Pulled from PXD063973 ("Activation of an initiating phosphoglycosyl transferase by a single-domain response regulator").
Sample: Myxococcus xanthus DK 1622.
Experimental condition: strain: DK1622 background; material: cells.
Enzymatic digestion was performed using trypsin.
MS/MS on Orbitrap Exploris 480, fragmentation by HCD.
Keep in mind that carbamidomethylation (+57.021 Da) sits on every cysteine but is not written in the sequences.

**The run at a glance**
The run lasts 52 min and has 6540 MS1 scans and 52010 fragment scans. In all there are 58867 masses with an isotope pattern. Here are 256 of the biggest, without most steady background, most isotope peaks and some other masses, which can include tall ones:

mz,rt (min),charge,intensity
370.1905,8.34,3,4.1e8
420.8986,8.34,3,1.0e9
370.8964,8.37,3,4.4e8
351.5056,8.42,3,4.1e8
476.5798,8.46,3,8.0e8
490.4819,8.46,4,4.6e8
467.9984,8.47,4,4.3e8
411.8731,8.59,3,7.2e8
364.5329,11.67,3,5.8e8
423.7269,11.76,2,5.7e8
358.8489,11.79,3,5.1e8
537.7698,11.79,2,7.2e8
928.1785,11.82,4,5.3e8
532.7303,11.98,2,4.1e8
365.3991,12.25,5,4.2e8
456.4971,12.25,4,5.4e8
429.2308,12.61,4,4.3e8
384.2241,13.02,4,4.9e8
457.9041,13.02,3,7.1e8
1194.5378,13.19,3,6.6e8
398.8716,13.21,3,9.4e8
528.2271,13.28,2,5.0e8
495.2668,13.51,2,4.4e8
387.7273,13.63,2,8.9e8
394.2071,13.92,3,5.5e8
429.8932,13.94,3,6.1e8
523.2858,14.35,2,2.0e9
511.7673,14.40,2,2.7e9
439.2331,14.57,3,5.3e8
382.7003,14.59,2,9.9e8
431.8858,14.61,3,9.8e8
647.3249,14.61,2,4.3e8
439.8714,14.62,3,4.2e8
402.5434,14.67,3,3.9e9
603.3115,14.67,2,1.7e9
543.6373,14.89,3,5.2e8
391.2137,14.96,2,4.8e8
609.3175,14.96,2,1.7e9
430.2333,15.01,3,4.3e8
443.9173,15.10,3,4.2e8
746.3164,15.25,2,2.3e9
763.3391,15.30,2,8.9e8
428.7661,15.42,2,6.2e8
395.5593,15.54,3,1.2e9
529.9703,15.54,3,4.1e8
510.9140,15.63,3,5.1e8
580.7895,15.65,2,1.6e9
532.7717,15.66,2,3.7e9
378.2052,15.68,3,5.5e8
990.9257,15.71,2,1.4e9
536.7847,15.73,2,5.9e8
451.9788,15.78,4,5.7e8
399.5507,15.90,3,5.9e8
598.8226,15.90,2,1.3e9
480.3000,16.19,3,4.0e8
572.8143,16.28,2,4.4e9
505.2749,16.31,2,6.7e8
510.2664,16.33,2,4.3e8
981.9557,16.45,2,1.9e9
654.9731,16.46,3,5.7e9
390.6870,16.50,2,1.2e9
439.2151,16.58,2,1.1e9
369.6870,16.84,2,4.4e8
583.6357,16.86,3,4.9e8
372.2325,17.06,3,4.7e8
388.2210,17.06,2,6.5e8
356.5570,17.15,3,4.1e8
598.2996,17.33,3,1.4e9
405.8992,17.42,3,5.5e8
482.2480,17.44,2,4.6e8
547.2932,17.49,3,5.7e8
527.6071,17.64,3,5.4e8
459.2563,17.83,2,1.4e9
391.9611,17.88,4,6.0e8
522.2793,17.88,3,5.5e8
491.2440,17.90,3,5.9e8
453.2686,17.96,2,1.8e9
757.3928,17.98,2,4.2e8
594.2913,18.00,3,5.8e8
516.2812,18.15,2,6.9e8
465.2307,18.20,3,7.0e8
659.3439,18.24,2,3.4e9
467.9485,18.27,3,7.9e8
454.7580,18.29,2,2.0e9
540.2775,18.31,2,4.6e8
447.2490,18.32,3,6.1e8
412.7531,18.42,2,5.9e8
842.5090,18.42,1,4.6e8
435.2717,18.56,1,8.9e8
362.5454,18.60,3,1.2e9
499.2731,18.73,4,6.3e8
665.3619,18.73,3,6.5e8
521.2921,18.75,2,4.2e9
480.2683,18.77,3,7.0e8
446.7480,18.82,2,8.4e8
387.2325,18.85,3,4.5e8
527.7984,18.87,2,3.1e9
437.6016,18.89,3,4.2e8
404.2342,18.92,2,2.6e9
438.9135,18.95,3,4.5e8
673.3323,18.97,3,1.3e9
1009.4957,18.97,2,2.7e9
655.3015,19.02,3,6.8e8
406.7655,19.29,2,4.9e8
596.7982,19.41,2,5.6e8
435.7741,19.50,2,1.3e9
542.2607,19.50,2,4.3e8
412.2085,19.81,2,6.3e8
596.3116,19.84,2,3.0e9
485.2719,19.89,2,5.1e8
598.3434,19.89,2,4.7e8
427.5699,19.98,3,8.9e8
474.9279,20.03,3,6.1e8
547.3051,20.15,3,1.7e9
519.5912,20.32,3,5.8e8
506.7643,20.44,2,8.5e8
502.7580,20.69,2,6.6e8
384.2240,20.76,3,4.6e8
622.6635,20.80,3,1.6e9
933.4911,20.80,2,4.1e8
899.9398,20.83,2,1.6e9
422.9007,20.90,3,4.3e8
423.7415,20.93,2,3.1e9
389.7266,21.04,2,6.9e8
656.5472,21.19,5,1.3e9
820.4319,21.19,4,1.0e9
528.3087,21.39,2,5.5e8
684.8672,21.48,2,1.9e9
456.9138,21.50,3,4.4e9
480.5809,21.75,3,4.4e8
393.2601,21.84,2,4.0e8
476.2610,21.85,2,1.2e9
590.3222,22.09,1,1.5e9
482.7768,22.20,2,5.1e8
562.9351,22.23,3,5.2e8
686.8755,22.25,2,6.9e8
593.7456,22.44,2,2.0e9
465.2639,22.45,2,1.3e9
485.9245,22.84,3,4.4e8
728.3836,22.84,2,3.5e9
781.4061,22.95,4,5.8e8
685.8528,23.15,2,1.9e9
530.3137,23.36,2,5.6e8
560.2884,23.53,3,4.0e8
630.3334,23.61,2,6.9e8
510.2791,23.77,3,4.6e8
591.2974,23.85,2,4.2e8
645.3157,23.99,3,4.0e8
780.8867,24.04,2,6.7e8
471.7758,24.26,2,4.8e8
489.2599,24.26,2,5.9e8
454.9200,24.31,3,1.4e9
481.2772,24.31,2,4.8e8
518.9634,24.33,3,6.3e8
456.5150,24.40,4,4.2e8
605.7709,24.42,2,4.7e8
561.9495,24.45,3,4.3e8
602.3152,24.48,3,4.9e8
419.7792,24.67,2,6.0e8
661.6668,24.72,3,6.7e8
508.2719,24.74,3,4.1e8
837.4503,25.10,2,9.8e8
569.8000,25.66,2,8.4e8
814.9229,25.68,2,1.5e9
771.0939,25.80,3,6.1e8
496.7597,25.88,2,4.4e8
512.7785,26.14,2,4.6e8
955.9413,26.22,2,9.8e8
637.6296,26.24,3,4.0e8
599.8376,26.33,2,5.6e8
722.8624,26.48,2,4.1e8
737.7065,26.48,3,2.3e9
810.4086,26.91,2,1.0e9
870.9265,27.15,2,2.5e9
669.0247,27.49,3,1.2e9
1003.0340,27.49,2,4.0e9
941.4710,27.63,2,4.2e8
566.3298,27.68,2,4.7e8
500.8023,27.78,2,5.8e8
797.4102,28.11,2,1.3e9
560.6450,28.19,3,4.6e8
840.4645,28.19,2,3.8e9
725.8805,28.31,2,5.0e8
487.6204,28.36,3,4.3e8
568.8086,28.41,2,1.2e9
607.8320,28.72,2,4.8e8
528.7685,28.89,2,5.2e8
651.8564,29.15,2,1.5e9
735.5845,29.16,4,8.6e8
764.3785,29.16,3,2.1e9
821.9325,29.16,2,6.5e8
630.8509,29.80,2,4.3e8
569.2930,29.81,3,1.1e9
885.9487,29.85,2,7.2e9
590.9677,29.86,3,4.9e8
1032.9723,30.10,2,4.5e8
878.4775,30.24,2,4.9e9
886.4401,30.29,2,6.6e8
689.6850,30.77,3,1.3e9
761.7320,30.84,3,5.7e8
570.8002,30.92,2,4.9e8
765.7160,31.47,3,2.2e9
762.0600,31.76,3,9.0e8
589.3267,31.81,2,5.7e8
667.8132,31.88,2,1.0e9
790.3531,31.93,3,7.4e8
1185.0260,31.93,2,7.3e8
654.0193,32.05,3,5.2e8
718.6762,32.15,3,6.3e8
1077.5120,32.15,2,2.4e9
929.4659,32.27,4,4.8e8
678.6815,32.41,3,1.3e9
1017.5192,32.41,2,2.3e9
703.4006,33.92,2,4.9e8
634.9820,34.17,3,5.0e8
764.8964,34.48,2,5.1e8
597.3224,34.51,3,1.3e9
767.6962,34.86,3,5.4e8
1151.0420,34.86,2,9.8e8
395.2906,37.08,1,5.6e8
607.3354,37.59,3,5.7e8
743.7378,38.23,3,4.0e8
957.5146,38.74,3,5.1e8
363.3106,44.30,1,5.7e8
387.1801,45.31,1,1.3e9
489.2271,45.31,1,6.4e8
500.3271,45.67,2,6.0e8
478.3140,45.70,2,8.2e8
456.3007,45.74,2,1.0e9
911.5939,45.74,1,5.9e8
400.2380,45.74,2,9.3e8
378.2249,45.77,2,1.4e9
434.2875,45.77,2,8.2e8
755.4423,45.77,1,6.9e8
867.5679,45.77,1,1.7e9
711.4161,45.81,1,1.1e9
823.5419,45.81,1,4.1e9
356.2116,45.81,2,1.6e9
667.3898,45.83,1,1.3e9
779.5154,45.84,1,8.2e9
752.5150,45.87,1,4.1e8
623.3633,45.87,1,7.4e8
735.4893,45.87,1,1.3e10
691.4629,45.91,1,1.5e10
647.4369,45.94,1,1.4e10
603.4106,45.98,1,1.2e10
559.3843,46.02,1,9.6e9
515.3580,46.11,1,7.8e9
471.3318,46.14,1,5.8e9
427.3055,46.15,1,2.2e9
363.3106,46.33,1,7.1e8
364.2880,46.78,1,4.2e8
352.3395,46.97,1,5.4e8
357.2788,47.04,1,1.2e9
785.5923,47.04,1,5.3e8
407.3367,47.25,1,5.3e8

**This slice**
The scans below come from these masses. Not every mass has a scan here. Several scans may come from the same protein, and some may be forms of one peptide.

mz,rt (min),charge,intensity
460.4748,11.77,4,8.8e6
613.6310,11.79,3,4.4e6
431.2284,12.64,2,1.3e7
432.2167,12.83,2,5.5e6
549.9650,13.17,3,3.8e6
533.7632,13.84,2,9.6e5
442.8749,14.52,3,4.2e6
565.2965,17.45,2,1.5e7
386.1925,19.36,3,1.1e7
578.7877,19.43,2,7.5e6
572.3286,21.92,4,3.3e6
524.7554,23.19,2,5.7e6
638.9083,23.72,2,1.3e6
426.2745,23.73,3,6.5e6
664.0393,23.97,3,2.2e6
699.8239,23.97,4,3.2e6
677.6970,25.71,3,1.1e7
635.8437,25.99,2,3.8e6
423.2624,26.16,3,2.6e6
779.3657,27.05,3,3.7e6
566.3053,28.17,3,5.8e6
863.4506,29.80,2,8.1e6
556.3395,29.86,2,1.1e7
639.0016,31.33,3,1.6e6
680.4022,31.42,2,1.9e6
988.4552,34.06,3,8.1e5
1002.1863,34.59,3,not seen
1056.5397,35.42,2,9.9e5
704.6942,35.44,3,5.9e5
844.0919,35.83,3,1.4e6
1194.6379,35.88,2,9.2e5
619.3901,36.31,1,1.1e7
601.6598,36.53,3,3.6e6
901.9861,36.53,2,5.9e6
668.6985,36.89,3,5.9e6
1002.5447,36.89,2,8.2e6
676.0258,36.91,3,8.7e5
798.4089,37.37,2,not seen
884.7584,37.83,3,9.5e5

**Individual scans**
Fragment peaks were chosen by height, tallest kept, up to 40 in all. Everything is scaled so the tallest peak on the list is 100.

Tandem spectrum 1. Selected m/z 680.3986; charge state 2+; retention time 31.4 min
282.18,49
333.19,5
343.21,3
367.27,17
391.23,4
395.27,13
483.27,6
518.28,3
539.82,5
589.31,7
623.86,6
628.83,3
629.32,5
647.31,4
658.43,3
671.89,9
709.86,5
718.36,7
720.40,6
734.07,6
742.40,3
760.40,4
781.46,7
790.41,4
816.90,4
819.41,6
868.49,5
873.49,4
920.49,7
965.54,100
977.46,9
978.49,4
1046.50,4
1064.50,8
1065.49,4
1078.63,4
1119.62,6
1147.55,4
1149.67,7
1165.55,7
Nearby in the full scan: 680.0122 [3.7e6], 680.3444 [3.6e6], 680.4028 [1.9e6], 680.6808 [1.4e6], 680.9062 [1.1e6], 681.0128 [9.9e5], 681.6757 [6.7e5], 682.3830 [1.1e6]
Peptide: LPALPSPEVLAPR, probability 90%
From: DUF2169 domain-containing protein (MXAN_0052, Q1DG88)
Interpreted peaks: {"343.21": "y3", "781.46": "y7", "391.23": "y7++", "868.49": "y8", "965.54": "y9", "483.27": "y9++", "1078.63": "y10", "539.82": "y10++", "1149.67": "y11", "623.86": "y12++", "282.18": "b3", "395.27": "b4", "367.27": "a4", "671.89": "precursor-NH3++"}

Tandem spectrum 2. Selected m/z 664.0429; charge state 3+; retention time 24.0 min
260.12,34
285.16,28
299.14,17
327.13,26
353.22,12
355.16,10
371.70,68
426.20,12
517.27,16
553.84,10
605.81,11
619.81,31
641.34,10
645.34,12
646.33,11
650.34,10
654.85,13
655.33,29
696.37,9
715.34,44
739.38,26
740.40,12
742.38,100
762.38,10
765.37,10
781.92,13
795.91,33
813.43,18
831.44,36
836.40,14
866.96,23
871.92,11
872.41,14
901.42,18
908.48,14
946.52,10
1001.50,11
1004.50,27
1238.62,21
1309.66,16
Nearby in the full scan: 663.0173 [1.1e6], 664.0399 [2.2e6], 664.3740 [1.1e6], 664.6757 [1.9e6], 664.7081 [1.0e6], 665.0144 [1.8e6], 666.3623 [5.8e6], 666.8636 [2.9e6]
Peptide: VNAIIKLPEGAAAPQAAEAR, probability 90%
From: Methionine--tRNA ligase (metG, Q1D8K2)
Interpreted peaks: {"517.27": "y5", "645.34": "y6", "742.38": "y7", "371.70": "y7++", "813.43": "y8", "1238.62": "y13", "619.81": "y13++", "740.40": "y15++", "285.16": "b3", "553.84": "b11++", "355.16": "int. PEGA"}

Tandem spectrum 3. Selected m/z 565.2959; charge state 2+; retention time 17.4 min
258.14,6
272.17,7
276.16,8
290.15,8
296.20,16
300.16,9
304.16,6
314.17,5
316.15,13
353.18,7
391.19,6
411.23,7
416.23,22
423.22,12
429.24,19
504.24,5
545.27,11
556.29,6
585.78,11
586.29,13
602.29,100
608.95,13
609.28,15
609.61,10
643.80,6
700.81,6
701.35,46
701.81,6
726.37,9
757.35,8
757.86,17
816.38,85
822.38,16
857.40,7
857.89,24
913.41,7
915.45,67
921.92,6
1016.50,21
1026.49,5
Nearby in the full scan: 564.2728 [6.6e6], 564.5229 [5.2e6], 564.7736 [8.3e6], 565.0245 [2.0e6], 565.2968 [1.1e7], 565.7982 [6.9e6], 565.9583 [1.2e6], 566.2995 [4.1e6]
Peptide: LTVDVGEGSPR, probability 99%
From: Methionine--tRNA ligase (metG, Q1D8K2)
Interpreted peaks: {"272.17": "y2", "416.23": "y4", "545.27": "y5", "602.29": "y6", "701.35": "y7", "816.38": "y8", "915.45": "y9", "1016.50": "y10", "429.24": "b4", "296.20": "b3-H2O", "411.23": "b4-H2O", "556.29": "precursor-H2O++", "314.17": "int. VDV", "316.15": "int. TVD"}

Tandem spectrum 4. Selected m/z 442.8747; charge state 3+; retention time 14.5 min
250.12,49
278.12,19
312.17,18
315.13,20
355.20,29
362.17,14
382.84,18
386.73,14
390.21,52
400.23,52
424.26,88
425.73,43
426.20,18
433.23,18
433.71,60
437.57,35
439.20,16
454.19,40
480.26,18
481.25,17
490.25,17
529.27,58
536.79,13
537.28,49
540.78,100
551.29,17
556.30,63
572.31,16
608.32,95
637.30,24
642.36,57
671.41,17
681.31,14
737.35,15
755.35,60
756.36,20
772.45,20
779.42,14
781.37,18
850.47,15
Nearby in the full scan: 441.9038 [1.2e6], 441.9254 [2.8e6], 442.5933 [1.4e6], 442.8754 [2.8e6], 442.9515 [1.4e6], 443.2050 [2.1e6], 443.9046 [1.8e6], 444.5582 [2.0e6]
Peptide: DMTEAHLEGPAR, probability 99%
From: Conserved domain protein (MXAN_2993, Q1D821)
Interpreted peaks: {"400.23": "y4", "529.27": "y5", "642.36": "y6", "779.42": "y7", "390.21": "y7++", "850.47": "y8", "425.73": "y8++", "490.25": "y9++", "540.78": "y10++", "481.25": "y9-H2O++"}

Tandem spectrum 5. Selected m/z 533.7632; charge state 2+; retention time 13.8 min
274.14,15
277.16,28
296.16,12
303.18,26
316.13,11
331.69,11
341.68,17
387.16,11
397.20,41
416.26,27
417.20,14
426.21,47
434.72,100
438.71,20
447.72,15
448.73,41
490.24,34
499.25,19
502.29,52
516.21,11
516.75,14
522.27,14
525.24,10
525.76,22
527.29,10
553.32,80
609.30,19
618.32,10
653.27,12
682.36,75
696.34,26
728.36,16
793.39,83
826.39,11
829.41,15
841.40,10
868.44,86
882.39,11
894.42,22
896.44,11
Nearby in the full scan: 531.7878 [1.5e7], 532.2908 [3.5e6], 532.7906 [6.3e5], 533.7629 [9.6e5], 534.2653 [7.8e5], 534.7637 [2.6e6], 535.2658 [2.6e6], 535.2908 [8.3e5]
Peptide: TATPSSFEAR, probability 99%
From: Conserved domain protein (MXAN_2993, Q1D821)
Interpreted peaks: {"522.27": "y4", "609.30": "y5", "696.34": "y6", "793.39": "y7", "397.20": "y7++", "894.42": "y8", "447.72": "y8++", "274.14": "b3", "438.71": "y8-H2O++", "525.24": "precursor-NH3++"}

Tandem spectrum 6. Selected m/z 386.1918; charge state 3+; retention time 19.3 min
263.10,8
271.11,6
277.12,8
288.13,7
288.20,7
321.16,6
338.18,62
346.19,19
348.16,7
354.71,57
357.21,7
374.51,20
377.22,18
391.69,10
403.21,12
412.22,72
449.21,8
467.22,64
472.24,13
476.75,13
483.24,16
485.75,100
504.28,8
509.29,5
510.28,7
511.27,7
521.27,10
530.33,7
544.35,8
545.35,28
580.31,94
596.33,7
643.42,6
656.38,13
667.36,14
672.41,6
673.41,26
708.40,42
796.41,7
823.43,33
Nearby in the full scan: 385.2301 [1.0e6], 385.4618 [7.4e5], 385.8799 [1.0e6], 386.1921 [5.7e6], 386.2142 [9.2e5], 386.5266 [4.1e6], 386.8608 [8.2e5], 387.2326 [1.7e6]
Peptide: DAFDKLEYR, probability 99%
From: Methionine--tRNA ligase (metG, Q1D8K2)
Interpreted peaks: {"338.18": "y2", "467.22": "y3", "580.31": "y4", "708.40": "y5", "354.71": "y5++", "823.43": "y6", "412.22": "y6++", "485.75": "y7++", "521.27": "y8++", "321.16": "y2-NH3", "449.21": "y3-H2O", "346.19": "y5-NH3++", "403.21": "y6-H2O++", "476.75": "y7-H2O++", "263.10": "int. FD", "357.21": "int. DKL", "504.28": "int. FDKL"}

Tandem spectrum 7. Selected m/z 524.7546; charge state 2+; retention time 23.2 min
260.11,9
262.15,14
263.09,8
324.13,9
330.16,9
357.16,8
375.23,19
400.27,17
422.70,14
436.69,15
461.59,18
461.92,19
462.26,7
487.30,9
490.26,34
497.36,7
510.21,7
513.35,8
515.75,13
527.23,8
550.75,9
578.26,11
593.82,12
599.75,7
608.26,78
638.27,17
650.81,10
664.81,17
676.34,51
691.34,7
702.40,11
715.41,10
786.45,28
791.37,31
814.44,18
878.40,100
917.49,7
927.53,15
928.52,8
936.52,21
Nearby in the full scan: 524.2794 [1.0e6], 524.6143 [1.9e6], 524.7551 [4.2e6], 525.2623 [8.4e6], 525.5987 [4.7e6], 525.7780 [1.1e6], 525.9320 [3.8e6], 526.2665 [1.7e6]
Peptide: GLSDWDISR, probability 99%
From: Methionine--tRNA ligase (metG, Q1D8K2)
Interpreted peaks: {"262.15": "y2", "375.23": "y3", "490.26": "y4", "676.34": "y5", "791.37": "y6", "878.40": "y7", "330.16": "y5-NH3++", "515.75": "precursor-H2O++"}
Likely co-fragmented peptide: HADWQPHLDDLVK (3+, m/z 525.26): b3 324.13, b5 638.27, y6 702.40, y8 936.52

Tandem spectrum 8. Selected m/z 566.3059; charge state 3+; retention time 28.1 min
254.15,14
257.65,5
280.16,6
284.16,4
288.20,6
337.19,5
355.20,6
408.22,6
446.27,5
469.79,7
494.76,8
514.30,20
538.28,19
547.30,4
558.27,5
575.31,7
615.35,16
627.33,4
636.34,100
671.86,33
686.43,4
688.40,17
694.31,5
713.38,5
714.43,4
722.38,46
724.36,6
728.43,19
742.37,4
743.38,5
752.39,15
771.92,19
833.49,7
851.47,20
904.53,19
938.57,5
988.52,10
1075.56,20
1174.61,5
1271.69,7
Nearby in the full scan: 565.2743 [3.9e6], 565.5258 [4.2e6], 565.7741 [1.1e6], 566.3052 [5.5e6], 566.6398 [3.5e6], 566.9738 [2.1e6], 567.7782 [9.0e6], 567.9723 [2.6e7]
Peptide: GPVTAPVSHYLETLGR, probability 99%
From: Conserved domain protein (MXAN_2993, Q1D821)
Interpreted peaks: {"446.27": "y4", "575.31": "y5", "688.40": "y6", "851.47": "y7", "988.52": "y8", "494.76": "y8++", "1075.56": "y9", "538.28": "y9++", "1271.69": "y11", "636.34": "y11++", "671.86": "y12++", "722.38": "y13++", "771.92": "y14++", "547.30": "y15+++", "254.15": "b3", "355.20": "b4", "627.33": "y11-H2O++", "713.38": "y13-H2O++", "337.19": "b4-H2O", "408.22": "b5-H2O", "284.16": "int. PVS"}

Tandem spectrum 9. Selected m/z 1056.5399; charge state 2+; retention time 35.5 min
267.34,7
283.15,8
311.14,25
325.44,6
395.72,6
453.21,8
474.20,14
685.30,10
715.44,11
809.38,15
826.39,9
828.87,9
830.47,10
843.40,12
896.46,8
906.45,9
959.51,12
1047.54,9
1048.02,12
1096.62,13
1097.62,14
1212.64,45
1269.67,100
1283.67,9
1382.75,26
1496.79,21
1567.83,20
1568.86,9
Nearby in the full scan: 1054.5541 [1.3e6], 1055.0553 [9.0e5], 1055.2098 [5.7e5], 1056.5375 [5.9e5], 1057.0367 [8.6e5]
Peptide: YFYAANLGPGVEDLDLNLK, probability 99%
From: Methionine--tRNA ligase (metG, Q1D8K2)
Interpreted peaks: {"715.44": "y6", "830.47": "y7", "959.51": "y8", "1212.64": "y11", "1269.67": "y12", "1382.75": "y13", "1496.79": "y14", "1567.83": "y15", "311.14": "b2", "474.20": "b3", "843.40": "b7", "826.39": "b7-NH3", "283.15": "a2", "1047.54": "precursor-H2O++", "1048.02": "precursor-NH3++", "453.21": "int. FYAA"}

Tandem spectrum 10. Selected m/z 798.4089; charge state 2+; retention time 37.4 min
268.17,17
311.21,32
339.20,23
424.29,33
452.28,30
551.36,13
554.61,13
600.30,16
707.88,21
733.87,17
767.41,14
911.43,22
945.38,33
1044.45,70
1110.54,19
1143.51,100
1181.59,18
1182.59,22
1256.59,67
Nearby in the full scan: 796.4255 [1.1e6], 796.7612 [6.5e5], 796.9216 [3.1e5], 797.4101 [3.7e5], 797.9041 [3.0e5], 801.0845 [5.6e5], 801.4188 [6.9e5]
Peptide: unidentified

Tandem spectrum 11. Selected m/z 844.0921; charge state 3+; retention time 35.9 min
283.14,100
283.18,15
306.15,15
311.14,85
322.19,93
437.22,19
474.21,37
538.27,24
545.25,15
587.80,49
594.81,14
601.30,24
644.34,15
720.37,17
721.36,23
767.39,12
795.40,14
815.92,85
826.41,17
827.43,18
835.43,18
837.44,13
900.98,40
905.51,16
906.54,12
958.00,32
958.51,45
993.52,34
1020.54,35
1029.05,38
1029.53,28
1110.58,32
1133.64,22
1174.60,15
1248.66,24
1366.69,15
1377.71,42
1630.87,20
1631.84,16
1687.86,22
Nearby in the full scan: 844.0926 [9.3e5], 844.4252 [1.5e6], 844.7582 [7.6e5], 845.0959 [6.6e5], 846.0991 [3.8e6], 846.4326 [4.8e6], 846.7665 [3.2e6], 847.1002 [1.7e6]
Compared with scan 9, the neutral mass is about 418.19 Da heavier. Recurring here: scan 9's b2 and b3. Moved by the same mass: scan 9's y6 to 1133.64 (y9 here), y7 to 1248.66 (y10 here), y8 to 1377.71 (y11 here), y12 to 1687.86 (y15 here).
Peptide: YFYAANLGPGVEDLDLNLKDFR, probability 99%
From: Methionine--tRNA ligase (metG, Q1D8K2)
Interpreted peaks: {"322.19": "y2", "437.22": "y3", "905.51": "y7", "1020.54": "y8", "1133.64": "y9", "1248.66": "y10", "1377.71": "y11", "767.39": "y13++", "1630.87": "y14", "815.92": "y14++", "1687.86": "y15", "900.98": "y16++", "958.00": "y17++", "993.52": "y18++", "1029.05": "y19++", "1110.58": "y20++", "311.14": "b2", "474.21": "b3", "545.25": "b4", "835.43": "y15-H2O++", "283.14": "a2", "306.15": "int. YAA", "958.51": "y17++ isotope"}

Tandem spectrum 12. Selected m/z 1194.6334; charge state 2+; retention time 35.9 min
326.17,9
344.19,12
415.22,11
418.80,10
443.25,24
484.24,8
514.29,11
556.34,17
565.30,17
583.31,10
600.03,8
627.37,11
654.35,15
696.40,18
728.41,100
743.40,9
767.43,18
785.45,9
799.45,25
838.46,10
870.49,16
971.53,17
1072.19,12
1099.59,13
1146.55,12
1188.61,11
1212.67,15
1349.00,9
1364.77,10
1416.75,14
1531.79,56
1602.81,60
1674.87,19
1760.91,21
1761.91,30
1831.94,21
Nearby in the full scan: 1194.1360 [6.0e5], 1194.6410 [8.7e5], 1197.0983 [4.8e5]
Peptide: VITEIASAAN(+0.98)GFLQTAAPWAQVK at M+1, probability 90%
From: Methionine--tRNA ligase (metG, Q1D8K2)
Interpreted peaks: {"728.41": "y6", "799.45": "y7", "870.49": "y8", "971.53": "y9", "1099.59": "y10", "1212.67": "y11", "1531.79": "y14", "1602.81": "y15", "1760.91": "y17", "1831.94": "y18", "443.25": "b4", "556.34": "b5", "627.37": "b6", "785.45": "b8", "1416.75": "b14", "696.40": "b7-H2O", "767.43": "b8-H2O", "838.46": "b9-H2O", "1761.91": "y17 isotope"}

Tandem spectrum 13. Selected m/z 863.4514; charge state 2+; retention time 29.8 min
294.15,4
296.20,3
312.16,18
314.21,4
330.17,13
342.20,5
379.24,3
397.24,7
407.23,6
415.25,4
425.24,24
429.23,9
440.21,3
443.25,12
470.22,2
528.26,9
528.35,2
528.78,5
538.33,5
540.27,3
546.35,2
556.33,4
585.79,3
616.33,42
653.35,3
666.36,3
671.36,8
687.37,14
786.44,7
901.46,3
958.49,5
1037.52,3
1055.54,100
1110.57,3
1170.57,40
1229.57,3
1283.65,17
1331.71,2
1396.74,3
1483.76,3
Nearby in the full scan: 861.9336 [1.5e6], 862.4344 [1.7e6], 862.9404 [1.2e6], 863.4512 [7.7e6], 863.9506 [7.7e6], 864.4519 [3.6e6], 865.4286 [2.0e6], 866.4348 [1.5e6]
Peptide: ELSLLDPGDVAPGSEVK, probability 99%
From: Methionine--tRNA ligase (metG, Q1D8K2)
Interpreted peaks: {"616.33": "y6", "687.37": "y7", "786.44": "y8", "901.46": "y9", "958.49": "y10", "1055.54": "y11", "1170.57": "y12", "585.79": "y12++", "1283.65": "y13", "1396.74": "y14", "1483.76": "y15", "330.17": "b3", "443.25": "b4", "556.33": "b5", "671.36": "b6", "1110.57": "b11", "1037.52": "y11-H2O", "312.16": "b3-H2O", "425.24": "b4-H2O", "538.33": "b5-H2O", "653.35": "b6-H2O", "415.25": "a4", "296.20": "int. LSL-H2O", "314.21": "int. LSL", "342.20": "int. LLD", "429.23": "int. SLLD", "440.21": "int. PGDVA", "470.22": "int. PGSEV"}

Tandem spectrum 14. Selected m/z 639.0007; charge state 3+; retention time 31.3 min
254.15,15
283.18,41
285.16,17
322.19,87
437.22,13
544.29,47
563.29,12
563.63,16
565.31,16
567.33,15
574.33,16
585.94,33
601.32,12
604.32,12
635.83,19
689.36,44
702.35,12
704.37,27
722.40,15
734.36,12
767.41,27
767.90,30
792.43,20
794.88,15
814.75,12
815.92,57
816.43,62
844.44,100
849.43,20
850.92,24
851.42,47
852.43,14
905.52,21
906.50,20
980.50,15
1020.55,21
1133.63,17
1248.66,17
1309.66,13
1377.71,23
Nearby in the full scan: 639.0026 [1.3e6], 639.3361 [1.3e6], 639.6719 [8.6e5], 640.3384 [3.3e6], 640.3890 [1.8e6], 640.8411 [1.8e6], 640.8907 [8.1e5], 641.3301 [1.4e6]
Compared with scan 11, the neutral mass is about 615.27 Da lighter. Recurring here: scan 11's y2, y3, y7, y8, y9, y10, y11 and y14++.
Peptide: NLGPGVEDLDLNLKDFR, probability 99%
From: Methionine--tRNA ligase (metG, Q1D8K2)
Interpreted peaks: {"322.19": "y2", "437.22": "y3", "565.31": "y4", "792.43": "y6", "905.52": "y7", "1020.55": "y8", "1133.63": "y9", "567.33": "y9++", "1248.66": "y10", "1377.71": "y11", "689.36": "y11++", "767.41": "y13++", "815.92": "y14++", "544.29": "y14+++", "844.44": "y15++", "563.29": "y15+++", "285.16": "b3", "254.15": "int. PGV", "563.63": "y15+++ isotope"}

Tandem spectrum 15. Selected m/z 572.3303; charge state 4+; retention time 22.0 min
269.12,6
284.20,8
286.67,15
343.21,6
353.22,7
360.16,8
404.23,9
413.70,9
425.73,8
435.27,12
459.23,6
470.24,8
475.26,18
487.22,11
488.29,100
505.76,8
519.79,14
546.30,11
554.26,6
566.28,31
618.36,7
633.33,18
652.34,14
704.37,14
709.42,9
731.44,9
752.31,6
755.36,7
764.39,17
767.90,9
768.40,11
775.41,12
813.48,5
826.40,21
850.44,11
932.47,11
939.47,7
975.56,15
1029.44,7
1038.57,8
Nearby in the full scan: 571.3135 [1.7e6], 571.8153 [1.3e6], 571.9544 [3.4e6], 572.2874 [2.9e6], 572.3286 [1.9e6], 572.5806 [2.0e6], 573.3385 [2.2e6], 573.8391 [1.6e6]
Against scan 2, this peptide measures about 296.19 Da heavier. Shifted by that mass, divided by the ion's charge: scan 2's y7 to 1038.57 (y10 here), y7++ to 519.79 (y10++ here), y13++ to 767.90 (y16++ here).
Peptide: VNAIIKLPEGAAAPQAAEARPAK, probability 60%
From: Methionine--tRNA ligase (metG, Q1D8K2), if the peptide is right
Interpreted peaks: {"1038.57": "y10", "519.79": "y10++", "767.90": "y16++", "546.30": "y11-H2O++", "768.40": "y16++ isotope"}

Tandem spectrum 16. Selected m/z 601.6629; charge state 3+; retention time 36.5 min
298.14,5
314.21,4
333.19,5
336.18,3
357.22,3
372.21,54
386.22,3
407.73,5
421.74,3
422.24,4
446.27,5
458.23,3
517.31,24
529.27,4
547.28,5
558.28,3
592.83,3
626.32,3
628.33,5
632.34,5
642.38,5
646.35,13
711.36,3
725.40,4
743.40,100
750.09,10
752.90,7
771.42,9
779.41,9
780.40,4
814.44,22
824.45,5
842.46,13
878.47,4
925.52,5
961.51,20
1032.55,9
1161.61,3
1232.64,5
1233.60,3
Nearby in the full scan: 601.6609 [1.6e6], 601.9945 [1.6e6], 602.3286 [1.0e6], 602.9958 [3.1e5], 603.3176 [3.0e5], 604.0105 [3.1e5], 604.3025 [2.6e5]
Peptide: TIVSGIAEAFAPEALTGR, probability 90%
From: Methionine--tRNA ligase (metG, Q1D8K2)
Interpreted peaks: {"333.19": "y3", "446.27": "y4", "517.31": "y5", "646.35": "y6", "743.40": "y7", "372.21": "y7++", "814.44": "y8", "407.73": "y8++", "961.51": "y9", "1032.55": "y10", "1161.61": "y11", "1232.64": "y12", "314.21": "b3", "642.38": "b7", "771.42": "b8", "842.46": "b9", "628.33": "y6-H2O", "725.40": "y7-H2O", "824.45": "b9-H2O", "298.14": "int. APE", "357.22": "int. IVSG"}

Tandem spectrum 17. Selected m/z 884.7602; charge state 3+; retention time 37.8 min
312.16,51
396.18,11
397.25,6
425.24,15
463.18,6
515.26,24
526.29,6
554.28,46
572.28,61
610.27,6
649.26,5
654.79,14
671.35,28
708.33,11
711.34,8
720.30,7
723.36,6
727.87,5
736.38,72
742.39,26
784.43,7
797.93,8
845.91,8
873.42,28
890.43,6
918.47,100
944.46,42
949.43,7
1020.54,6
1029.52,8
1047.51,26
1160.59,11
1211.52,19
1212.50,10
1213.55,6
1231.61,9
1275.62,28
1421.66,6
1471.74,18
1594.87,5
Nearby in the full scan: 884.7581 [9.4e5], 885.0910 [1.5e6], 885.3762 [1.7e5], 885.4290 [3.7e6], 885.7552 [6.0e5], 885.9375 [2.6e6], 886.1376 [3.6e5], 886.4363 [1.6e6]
Peptide: FVVDSSEGQFDPISSIAMAVGPQDR, probability 90%
From: Lipoprotein (MXAN_1342, Q1DCM4)
Interpreted peaks: {"515.26": "y4", "572.28": "y5", "671.35": "y6", "742.39": "y7", "873.42": "y8", "944.46": "y9", "1231.61": "y12", "949.43": "b9", "1211.52": "b11", "1421.66": "b13"}

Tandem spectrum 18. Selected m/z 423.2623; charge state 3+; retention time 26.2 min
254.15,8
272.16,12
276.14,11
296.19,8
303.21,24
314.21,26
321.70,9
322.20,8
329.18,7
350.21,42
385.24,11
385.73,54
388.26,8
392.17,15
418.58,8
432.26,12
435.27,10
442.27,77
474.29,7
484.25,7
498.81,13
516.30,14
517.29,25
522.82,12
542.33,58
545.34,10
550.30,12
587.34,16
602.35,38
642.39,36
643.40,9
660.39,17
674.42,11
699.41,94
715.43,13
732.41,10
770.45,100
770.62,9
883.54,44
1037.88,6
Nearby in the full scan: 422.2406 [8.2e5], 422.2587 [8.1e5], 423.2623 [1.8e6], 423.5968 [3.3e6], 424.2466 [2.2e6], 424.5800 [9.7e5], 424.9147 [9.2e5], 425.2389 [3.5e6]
Peptide: ALSLLAGPLEKR, probability 99%
From: Methionine--tRNA ligase (metG, Q1D8K2)
Interpreted peaks: {"303.21": "y2", "432.26": "y3", "545.34": "y4", "642.39": "y5", "321.70": "y5++", "699.41": "y6", "350.21": "y6++", "770.45": "y7", "385.73": "y7++", "883.54": "y8", "442.27": "y8++", "498.81": "y9++", "542.33": "y10++", "272.16": "b3", "385.24": "b4", "254.15": "b3-H2O", "296.19": "int. LSL-H2O", "314.21": "int. LSL"}

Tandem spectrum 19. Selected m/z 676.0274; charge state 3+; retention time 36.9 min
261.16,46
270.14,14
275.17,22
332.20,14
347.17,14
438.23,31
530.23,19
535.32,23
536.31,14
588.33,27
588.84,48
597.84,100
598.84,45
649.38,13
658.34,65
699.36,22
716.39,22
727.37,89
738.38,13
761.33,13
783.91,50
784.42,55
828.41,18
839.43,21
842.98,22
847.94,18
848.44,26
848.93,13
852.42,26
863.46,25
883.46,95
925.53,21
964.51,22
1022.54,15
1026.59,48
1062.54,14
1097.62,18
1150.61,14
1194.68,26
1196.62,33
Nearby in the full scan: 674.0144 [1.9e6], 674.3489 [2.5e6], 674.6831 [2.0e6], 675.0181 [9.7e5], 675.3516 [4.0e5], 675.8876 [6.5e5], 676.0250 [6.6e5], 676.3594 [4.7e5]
Peptide: LFAQLGAEPLTFQALEGAK with a sodium ion in place of a proton (+21.982 Da); the site is not settled, probability 90%
From: Methionine--tRNA ligase (metG, Q1D8K2)
Interpreted peaks: {"275.17": "y3", "588.33": "y6", "716.39": "y7", "863.46": "y8", "964.51": "y9", "727.37": "y14++", "783.91": "y15++", "847.94": "y16++", "883.46": "y17++", "261.16": "b2", "332.20": "b3", "852.42": "b8", "1062.54": "b10", "699.36": "y7-NH3", "839.43": "y16-NH3++", "347.17": "int. FAQ", "784.42": "y15++ isotope", "848.44": "y16++ isotope"}

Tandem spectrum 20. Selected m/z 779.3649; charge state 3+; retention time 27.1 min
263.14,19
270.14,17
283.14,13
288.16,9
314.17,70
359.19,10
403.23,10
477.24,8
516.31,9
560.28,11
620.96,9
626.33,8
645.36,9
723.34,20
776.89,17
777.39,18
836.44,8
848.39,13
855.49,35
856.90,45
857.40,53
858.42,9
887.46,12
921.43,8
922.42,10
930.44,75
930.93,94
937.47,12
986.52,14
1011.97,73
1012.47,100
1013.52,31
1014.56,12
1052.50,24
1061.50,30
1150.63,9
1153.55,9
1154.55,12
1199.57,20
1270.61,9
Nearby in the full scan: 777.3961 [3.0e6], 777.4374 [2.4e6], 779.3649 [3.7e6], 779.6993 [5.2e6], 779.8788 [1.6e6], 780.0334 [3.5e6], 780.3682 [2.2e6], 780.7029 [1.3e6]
Peptide: DVVYFCADDTHGTPIELNAAK, probability 99%
From: Methionine--tRNA ligase (metG, Q1D8K2)
Interpreted peaks: {"403.23": "y4", "516.31": "y5", "645.36": "y6", "855.49": "y8", "1150.63": "y11", "776.89": "y15++", "856.90": "y16++", "930.44": "y17++", "1011.97": "y18++", "1061.50": "y19++", "314.17": "b3", "477.24": "b4", "848.39": "y16-NH3++", "921.43": "y17-H2O++", "1052.50": "y19-H2O++", "263.14": "int. VY", "777.39": "y15++ isotope", "857.40": "y16++ isotope", "930.93": "y17++ isotope", "1012.47": "y18++ isotope"}

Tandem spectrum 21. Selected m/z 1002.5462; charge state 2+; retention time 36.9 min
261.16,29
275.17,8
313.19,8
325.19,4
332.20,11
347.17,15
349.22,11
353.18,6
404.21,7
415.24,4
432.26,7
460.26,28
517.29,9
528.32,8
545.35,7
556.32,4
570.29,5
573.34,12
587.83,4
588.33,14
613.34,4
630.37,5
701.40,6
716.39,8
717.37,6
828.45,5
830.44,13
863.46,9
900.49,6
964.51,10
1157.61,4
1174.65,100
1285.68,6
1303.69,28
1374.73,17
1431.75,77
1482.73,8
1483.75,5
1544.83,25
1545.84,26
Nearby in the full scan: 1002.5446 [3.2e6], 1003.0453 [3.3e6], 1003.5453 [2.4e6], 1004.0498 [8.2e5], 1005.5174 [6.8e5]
Compared with scan 19, this peptide measures about 21.98 Da lighter. Recurring here: scan 19's b2, b3, y3, y6, y7, y8 and y9. Moved by the same mass: that scan's b8 to 830.44.
Peptide: LFAQLGAEPLTFQALEGAK, probability 99%
From: Methionine--tRNA ligase (metG, Q1D8K2)
Interpreted peaks: {"275.17": "y3", "404.21": "y4", "517.29": "y5", "588.33": "y6", "716.39": "y7", "863.46": "y8", "964.51": "y9", "1174.65": "y11", "587.83": "y11++", "1303.69": "y12", "1374.73": "y13", "1431.75": "y14", "1544.83": "y15", "261.16": "b2", "332.20": "b3", "460.26": "b4", "573.34": "b5", "630.37": "b6", "701.40": "b7", "830.44": "b8", "1157.61": "y11-NH3", "1285.68": "y12-H2O", "556.32": "b5-NH3", "613.34": "b6-NH3", "432.26": "a4", "313.19": "int. AQL", "347.17": "int. FAQ", "1545.84": "y15 isotope"}

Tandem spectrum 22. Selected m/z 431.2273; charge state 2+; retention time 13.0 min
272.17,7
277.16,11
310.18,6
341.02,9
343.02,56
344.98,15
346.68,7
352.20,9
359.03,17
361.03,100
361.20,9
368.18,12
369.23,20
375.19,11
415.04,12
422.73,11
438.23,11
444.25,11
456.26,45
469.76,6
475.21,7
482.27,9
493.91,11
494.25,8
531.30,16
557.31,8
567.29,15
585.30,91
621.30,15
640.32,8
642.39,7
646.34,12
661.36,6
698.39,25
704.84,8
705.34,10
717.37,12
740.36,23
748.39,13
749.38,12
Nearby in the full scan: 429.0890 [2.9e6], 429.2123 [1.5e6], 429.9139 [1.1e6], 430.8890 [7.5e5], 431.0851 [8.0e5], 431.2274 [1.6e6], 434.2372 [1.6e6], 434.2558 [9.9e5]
Peptide: YLESPPR, probability 99%
From: Conserved domain protein (MXAN_2993, Q1D821)
Interpreted peaks: {"272.17": "y2", "369.23": "y3", "456.26": "y4", "585.30": "y5", "698.39": "y6", "277.16": "b2", "352.20": "y3-NH3", "567.29": "y5-H2O"}

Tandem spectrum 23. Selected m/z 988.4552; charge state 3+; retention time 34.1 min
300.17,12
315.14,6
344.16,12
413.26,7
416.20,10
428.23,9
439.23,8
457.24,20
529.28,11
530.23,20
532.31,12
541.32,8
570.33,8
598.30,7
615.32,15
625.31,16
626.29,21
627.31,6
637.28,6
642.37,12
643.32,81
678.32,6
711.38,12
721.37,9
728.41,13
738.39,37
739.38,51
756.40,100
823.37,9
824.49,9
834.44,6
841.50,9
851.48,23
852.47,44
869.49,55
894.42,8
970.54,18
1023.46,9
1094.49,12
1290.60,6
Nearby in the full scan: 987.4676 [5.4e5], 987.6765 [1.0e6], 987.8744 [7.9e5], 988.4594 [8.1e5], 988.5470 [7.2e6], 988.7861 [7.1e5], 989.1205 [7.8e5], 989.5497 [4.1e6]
Peptide: GDSEGTRPPDASLAFDGPVAEAWGEEFR, probability 60%
From: Discoidin domain-containing protein (MXAN_4911, Q1D2Q5), if the peptide is right
Interpreted peaks: {"637.28": "y5", "823.37": "y6", "894.42": "y7", "1023.46": "y8", "1094.49": "y9", "1290.60": "y11"}

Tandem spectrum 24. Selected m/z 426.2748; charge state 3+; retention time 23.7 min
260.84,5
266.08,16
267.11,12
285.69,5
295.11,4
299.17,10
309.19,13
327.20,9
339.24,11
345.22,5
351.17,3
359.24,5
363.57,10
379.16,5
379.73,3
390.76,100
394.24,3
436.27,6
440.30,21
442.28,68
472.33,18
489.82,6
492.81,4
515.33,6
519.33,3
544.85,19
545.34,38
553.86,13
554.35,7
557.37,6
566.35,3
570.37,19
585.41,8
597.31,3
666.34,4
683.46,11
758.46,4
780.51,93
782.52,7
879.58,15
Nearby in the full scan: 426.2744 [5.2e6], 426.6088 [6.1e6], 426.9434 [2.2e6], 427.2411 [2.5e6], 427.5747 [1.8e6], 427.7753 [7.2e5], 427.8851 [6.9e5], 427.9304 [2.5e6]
Peptide: GLQVVPLKPGLR, probability 99%
From: Discoidin domain-containing protein (MXAN_4911, Q1D2Q5)
Interpreted peaks: {"345.22": "y3", "442.28": "y4", "570.37": "y5", "285.69": "y5++", "683.46": "y6", "780.51": "y7", "390.76": "y7++", "879.58": "y8", "440.30": "y8++", "489.82": "y9++", "553.86": "y10++", "299.17": "b3", "545.34": "y10-NH3++", "327.20": "int. QVV", "339.24": "int. PLK"}

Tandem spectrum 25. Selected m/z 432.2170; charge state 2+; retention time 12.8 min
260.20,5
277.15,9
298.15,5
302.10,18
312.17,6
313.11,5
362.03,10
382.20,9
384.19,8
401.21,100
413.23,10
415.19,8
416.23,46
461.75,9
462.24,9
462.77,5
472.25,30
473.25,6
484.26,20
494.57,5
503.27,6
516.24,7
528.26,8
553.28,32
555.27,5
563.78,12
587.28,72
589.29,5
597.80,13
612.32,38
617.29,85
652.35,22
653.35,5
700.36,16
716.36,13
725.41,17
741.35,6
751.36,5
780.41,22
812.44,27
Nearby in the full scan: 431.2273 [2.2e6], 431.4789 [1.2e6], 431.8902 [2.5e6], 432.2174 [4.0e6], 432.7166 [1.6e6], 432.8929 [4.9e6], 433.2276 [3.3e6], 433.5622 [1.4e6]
Peptide: YLDAPER, probability 99%
From: Conserved domain protein (MXAN_2993, Q1D821)
Interpreted peaks: {"401.21": "y3", "472.25": "y4", "587.28": "y5", "700.36": "y6", "277.15": "b2", "384.19": "y3-NH3"}
Likely co-fragmented peptide: GLADQSIQATHR (3+, m/z 432.89): y3 413.23, y4 484.26, y5 612.32, y6 725.41, y7 812.44

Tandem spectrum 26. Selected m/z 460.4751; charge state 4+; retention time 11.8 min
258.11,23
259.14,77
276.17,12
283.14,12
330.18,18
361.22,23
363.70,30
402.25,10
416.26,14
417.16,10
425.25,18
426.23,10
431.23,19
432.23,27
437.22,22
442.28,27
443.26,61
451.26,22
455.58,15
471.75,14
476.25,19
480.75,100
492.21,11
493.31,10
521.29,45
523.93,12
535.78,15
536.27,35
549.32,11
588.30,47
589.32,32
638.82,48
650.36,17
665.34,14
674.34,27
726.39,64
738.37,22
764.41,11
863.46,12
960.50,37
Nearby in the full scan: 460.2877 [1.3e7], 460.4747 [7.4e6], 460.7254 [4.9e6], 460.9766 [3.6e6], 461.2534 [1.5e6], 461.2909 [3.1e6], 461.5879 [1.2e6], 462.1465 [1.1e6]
Peptide: YAEGAATSQPHHLDVSR, probability 99%
From: Conserved domain protein (MXAN_2993, Q1D821)
Interpreted peaks: {"361.22": "y3", "476.25": "y4", "726.39": "y6", "363.70": "y6++", "863.46": "y7", "432.23": "y7++", "960.50": "y8", "480.75": "y8++", "588.30": "y10++", "638.82": "y11++", "674.34": "y12++", "738.37": "y14++", "492.21": "b5", "471.75": "y8-H2O++", "535.78": "y9-H2O++", "536.27": "y9-NH3++", "665.34": "y12-H2O++", "258.11": "int. AEG"}
Likely co-fragmented peptide: RQVHPNTFGVAR (3+, m/z 461.25): y4 402.25, b4 521.29, y5 549.32, y6 650.36, y7 764.41

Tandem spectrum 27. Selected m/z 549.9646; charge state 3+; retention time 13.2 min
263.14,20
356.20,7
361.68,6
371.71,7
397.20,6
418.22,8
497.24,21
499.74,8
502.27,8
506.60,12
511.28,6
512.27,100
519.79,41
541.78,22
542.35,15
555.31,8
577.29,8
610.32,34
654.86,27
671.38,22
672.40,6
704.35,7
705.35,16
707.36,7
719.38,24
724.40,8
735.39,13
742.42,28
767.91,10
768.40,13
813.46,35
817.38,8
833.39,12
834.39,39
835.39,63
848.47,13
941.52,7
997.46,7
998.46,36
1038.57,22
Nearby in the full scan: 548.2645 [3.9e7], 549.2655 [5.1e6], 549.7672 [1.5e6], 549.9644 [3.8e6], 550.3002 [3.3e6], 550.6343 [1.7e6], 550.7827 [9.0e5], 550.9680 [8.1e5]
Peptide: LPEGAAAPQAAEARPAK, probability 99%
From: Methionine--tRNA ligase (metG, Q1D8K2)
Interpreted peaks: {"542.35": "y5", "671.38": "y6", "742.42": "y7", "371.71": "y7++", "813.46": "y8", "941.52": "y9", "1038.57": "y10", "519.79": "y10++", "555.31": "y11++", "654.86": "y14++", "719.38": "y15++", "767.91": "y16++", "512.27": "y16+++", "610.32": "b7", "724.40": "y7-H2O", "511.28": "y10-NH3++", "497.24": "int. PQAAE", "768.40": "y16++ isotope"}

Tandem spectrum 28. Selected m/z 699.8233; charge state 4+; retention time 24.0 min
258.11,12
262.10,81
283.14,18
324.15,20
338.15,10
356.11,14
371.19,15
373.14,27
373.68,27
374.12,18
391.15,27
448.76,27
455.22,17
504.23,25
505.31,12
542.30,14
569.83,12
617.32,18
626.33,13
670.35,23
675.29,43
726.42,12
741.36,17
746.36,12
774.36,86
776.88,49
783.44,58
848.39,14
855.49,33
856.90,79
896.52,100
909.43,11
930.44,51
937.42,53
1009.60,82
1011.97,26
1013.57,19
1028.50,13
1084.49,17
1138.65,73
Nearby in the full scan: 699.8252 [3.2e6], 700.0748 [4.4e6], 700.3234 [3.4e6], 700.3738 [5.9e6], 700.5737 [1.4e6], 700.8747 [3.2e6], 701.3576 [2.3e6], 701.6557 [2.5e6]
Against scan 20, the neutral mass is about 460.19 Da heavier. Shared peaks include scan 20's y8, y15++, y16++, y17++ and y18++. Shifted by that mass: scan 20's b3 to 774.36 (b7 here), b4 to 937.42 (b8 here).
Peptide: SCGRDVVYFCADDTHGTPIELNAAK, probability 90%
From: Methionine--tRNA ligase (metG, Q1D8K2)
Interpreted peaks: {"855.49": "y8", "1013.57": "y10", "626.33": "y12++", "741.36": "y14++", "776.88": "y15++", "856.90": "y16++", "930.44": "y17++", "1011.97": "y18++", "675.29": "b6", "338.15": "b6++", "774.36": "b7", "937.42": "b8", "1084.49": "b9", "848.39": "y16-NH3++", "746.36": "a7", "909.43": "a8"}

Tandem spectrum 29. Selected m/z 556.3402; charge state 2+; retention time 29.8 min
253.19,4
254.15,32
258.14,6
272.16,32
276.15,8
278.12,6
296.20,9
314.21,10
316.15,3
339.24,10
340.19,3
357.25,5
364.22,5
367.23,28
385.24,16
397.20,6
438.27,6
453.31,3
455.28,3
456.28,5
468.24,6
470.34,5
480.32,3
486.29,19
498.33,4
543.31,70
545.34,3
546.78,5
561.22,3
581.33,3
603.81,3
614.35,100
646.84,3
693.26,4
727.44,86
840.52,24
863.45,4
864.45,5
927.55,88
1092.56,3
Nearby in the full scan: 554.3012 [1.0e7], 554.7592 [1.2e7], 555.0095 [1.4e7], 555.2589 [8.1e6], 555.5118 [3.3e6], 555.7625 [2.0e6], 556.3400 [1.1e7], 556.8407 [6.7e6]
Compared with scan 18, this peptide measures about 156.10 Da lighter. The peaks in common include that scan's b3 and b4. Shifted by that mass: scan 18's y3 to 276.15 (y2 here), y5 to 486.29 (y4 here), y6 to 543.31 (y5 here), y7 to 614.35 (y6 here), y8 to 727.44 (y7 here).
Peptide: ALSLLAGPLEK, probability 99%
From: Methionine--tRNA ligase (metG, Q1D8K2)
Interpreted peaks: {"276.15": "y2", "486.29": "y4", "543.31": "y5", "614.35": "y6", "727.44": "y7", "364.22": "y7++", "840.52": "y8", "927.55": "y9", "272.16": "b3", "385.24": "b4", "498.33": "b5", "258.14": "y2-H2O", "455.28": "y9-H2O++", "254.15": "b3-H2O", "367.23": "b4-H2O", "480.32": "b5-H2O", "357.25": "a4", "470.34": "a5", "296.20": "int. LSL-H2O", "314.21": "int. LSL", "340.19": "int. PLE"}

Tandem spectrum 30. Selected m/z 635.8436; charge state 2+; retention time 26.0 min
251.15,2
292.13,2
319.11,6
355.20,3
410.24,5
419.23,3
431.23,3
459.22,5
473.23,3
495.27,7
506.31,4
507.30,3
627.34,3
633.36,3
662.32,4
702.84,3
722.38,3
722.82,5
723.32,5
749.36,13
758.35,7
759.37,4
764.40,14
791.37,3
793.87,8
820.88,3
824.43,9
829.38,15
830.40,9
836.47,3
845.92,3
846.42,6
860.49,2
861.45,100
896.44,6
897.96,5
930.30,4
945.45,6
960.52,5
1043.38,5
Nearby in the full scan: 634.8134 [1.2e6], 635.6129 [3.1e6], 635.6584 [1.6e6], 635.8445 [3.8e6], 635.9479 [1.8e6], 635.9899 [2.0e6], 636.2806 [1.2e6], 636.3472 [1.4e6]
Peptide: (-17.03)-QGLKPEEFIAR, probability 90%
From: Methionine--tRNA ligase (metG, Q1D8K2)
Interpreted peaks: {"506.31": "y4", "764.40": "y6", "861.45": "y7", "431.23": "y7++", "495.27": "y8++", "410.24": "b4", "507.30": "b5", "355.20": "int. KPE"}

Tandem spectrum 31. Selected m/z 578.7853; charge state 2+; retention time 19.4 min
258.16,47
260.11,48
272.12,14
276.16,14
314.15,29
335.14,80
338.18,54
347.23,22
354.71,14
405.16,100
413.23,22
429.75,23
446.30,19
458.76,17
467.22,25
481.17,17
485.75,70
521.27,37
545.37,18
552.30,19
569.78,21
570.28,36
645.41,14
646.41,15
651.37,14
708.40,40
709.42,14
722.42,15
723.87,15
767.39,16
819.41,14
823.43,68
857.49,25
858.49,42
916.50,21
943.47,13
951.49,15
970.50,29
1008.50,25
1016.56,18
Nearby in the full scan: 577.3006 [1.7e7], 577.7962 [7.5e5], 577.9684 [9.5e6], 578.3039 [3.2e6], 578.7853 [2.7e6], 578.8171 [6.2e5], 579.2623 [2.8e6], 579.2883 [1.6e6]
The same neutral mass as scan 6, at another charge and at about the same time. Shared peaks include that scan's y2, y3, y5, y5++, y6, y7++ and y8++.
Peptide: DAFDKLEYR, probability 99%
From: Methionine--tRNA ligase (metG, Q1D8K2)
Interpreted peaks: {"338.18": "y2", "467.22": "y3", "708.40": "y5", "354.71": "y5++", "823.43": "y6", "970.50": "y7", "485.75": "y7++", "521.27": "y8++", "569.78": "precursor-H2O++", "570.28": "precursor-NH3++"}

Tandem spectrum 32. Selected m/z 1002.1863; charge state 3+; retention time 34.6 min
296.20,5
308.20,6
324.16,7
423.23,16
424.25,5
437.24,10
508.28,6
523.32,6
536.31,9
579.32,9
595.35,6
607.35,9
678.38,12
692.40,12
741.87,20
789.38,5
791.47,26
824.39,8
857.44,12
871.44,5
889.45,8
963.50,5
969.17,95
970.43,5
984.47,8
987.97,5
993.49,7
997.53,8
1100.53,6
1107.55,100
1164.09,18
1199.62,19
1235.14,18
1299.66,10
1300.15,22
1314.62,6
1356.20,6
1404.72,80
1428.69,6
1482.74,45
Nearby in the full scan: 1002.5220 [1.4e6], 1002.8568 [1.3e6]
Peptide: VPPLEAALPAAVVEAPPEEEREYVSWR, probability 90%
From: Conserved domain protein (MXAN_2993, Q1D821)
Interpreted peaks: {"824.39": "y13++", "1107.55": "y19++", "1164.09": "y20++", "1199.62": "y21++", "1235.14": "y22++", "1299.66": "y23++", "1356.20": "y24++", "1404.72": "y25++", "969.17": "y26+++", "536.31": "b5", "607.35": "b6", "678.38": "b7", "791.47": "b8", "308.20": "int. PPL", "324.16": "int. PPE", "437.24": "int. PPLE", "508.28": "int. PPLEA", "579.32": "int. PPLEAA", "595.35": "int. PLEAAL", "1300.15": "y23++ isotope"}

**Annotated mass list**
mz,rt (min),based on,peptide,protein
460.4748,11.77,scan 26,YAEGAATSQPHHLDVSR,Conserved domain protein (Q1D821)
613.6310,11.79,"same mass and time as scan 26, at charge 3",YAEGAATSQPHHLDVSR,Conserved domain protein (Q1D821)
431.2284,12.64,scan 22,YLESPPR,Conserved domain protein (Q1D821)
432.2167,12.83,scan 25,YLDAPER,Conserved domain protein (Q1D821)
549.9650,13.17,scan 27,LPEGAAAPQAAEARPAK,metG
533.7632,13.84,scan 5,TATPSSFEAR,Conserved domain protein (Q1D821)
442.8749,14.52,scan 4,DMTEAHLEGPAR,Conserved domain protein (Q1D821)
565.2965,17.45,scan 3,LTVDVGEGSPR,metG
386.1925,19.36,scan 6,DAFDKLEYR,metG
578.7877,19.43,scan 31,DAFDKLEYR,metG
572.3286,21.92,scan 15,VNAIIKLPEGAAAPQAAEARPAK (uncertain),"metG, if the peptide is right"
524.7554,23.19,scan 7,GLSDWDISR,metG
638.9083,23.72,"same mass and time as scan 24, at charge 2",GLQVVPLKPGLR,Discoidin domain-containing protein (Q1D2Q5)
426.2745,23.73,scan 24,GLQVVPLKPGLR,Discoidin domain-containing protein (Q1D2Q5)
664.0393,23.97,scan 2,VNAIIKLPEGAAAPQAAEAR,metG
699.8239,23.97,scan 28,SCGRDVVYFCADDTHGTPIELNAAK,metG
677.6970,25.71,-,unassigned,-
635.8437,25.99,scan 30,(-17.03)-QGLKPEEFIAR,metG
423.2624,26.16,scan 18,ALSLLAGPLEKR,metG
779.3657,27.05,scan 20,DVVYFCADDTHGTPIELNAAK,metG
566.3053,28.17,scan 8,GPVTAPVSHYLETLGR,Conserved domain protein (Q1D821)
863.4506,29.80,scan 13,ELSLLDPGDVAPGSEVK,metG
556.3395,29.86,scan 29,ALSLLAGPLEK,metG
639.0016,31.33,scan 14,NLGPGVEDLDLNLKDFR,metG
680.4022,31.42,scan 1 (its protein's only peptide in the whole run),LPALPSPEVLAPR,DUF2169 domain-containing protein (Q1DG88) (rests on one peptide)
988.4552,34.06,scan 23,GDSEGTRPPDASLAFDGPVAEAWGEEFR (uncertain),"Discoidin domain-containing protein (Q1D2Q5), if the peptide is right"
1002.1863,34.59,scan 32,VPPLEAALPAAVVEAPPEEEREYVSWR,Conserved domain protein (Q1D821)
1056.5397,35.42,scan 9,YFYAANLGPGVEDLDLNLK,metG
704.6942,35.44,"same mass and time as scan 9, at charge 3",YFYAANLGPGVEDLDLNLK,metG
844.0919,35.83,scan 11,YFYAANLGPGVEDLDLNLKDFR,metG
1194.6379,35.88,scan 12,VITEIASAAN(+0.98)GFLQTAAPWAQVK at M+1,metG
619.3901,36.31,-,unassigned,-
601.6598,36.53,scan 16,TIVSGIAEAFAPEALTGR,metG
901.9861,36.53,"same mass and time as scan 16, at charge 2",TIVSGIAEAFAPEALTGR,metG
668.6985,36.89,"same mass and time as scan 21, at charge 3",LFAQLGAEPLTFQALEGAK,metG
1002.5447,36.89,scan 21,LFAQLGAEPLTFQALEGAK,metG
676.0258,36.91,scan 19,LFAQLGAEPLTFQALEGAK with a sodium ion in place of a proton (+21.982 Da); the site is not settled,metG
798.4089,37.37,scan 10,unassigned,-
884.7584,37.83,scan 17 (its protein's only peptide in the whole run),FVVDSSEGQFDPISSIAMAVGPQDR,Lipoprotein (Q1DCM4) (rests on one peptide)

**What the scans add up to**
- Scans 2, 3, 6, 7, 9, 11, 12, 13, 14, 16, 18, 19, 20, 21, 27, 28, 29, 30 and 31: 17 peptides of Methionine--tRNA ligase (metG, Q1D8K2). These scans cover residues 38-73, 224-232, 356-377, 395-406, 432-440, 445-467, 502-520, 545-567, 628-656 and 687-703 of its 703 residues. Scan 15 may belong here too.
- Scans 4, 5, 8, 22, 25, 26 and 32: 7 peptides of Conserved domain protein (MXAN_2993, Q1D821). These scans cover residues 345-371, 395-406, 459-474, 578-594, 603-609, 633-639 and 752-761 of its 784 residues.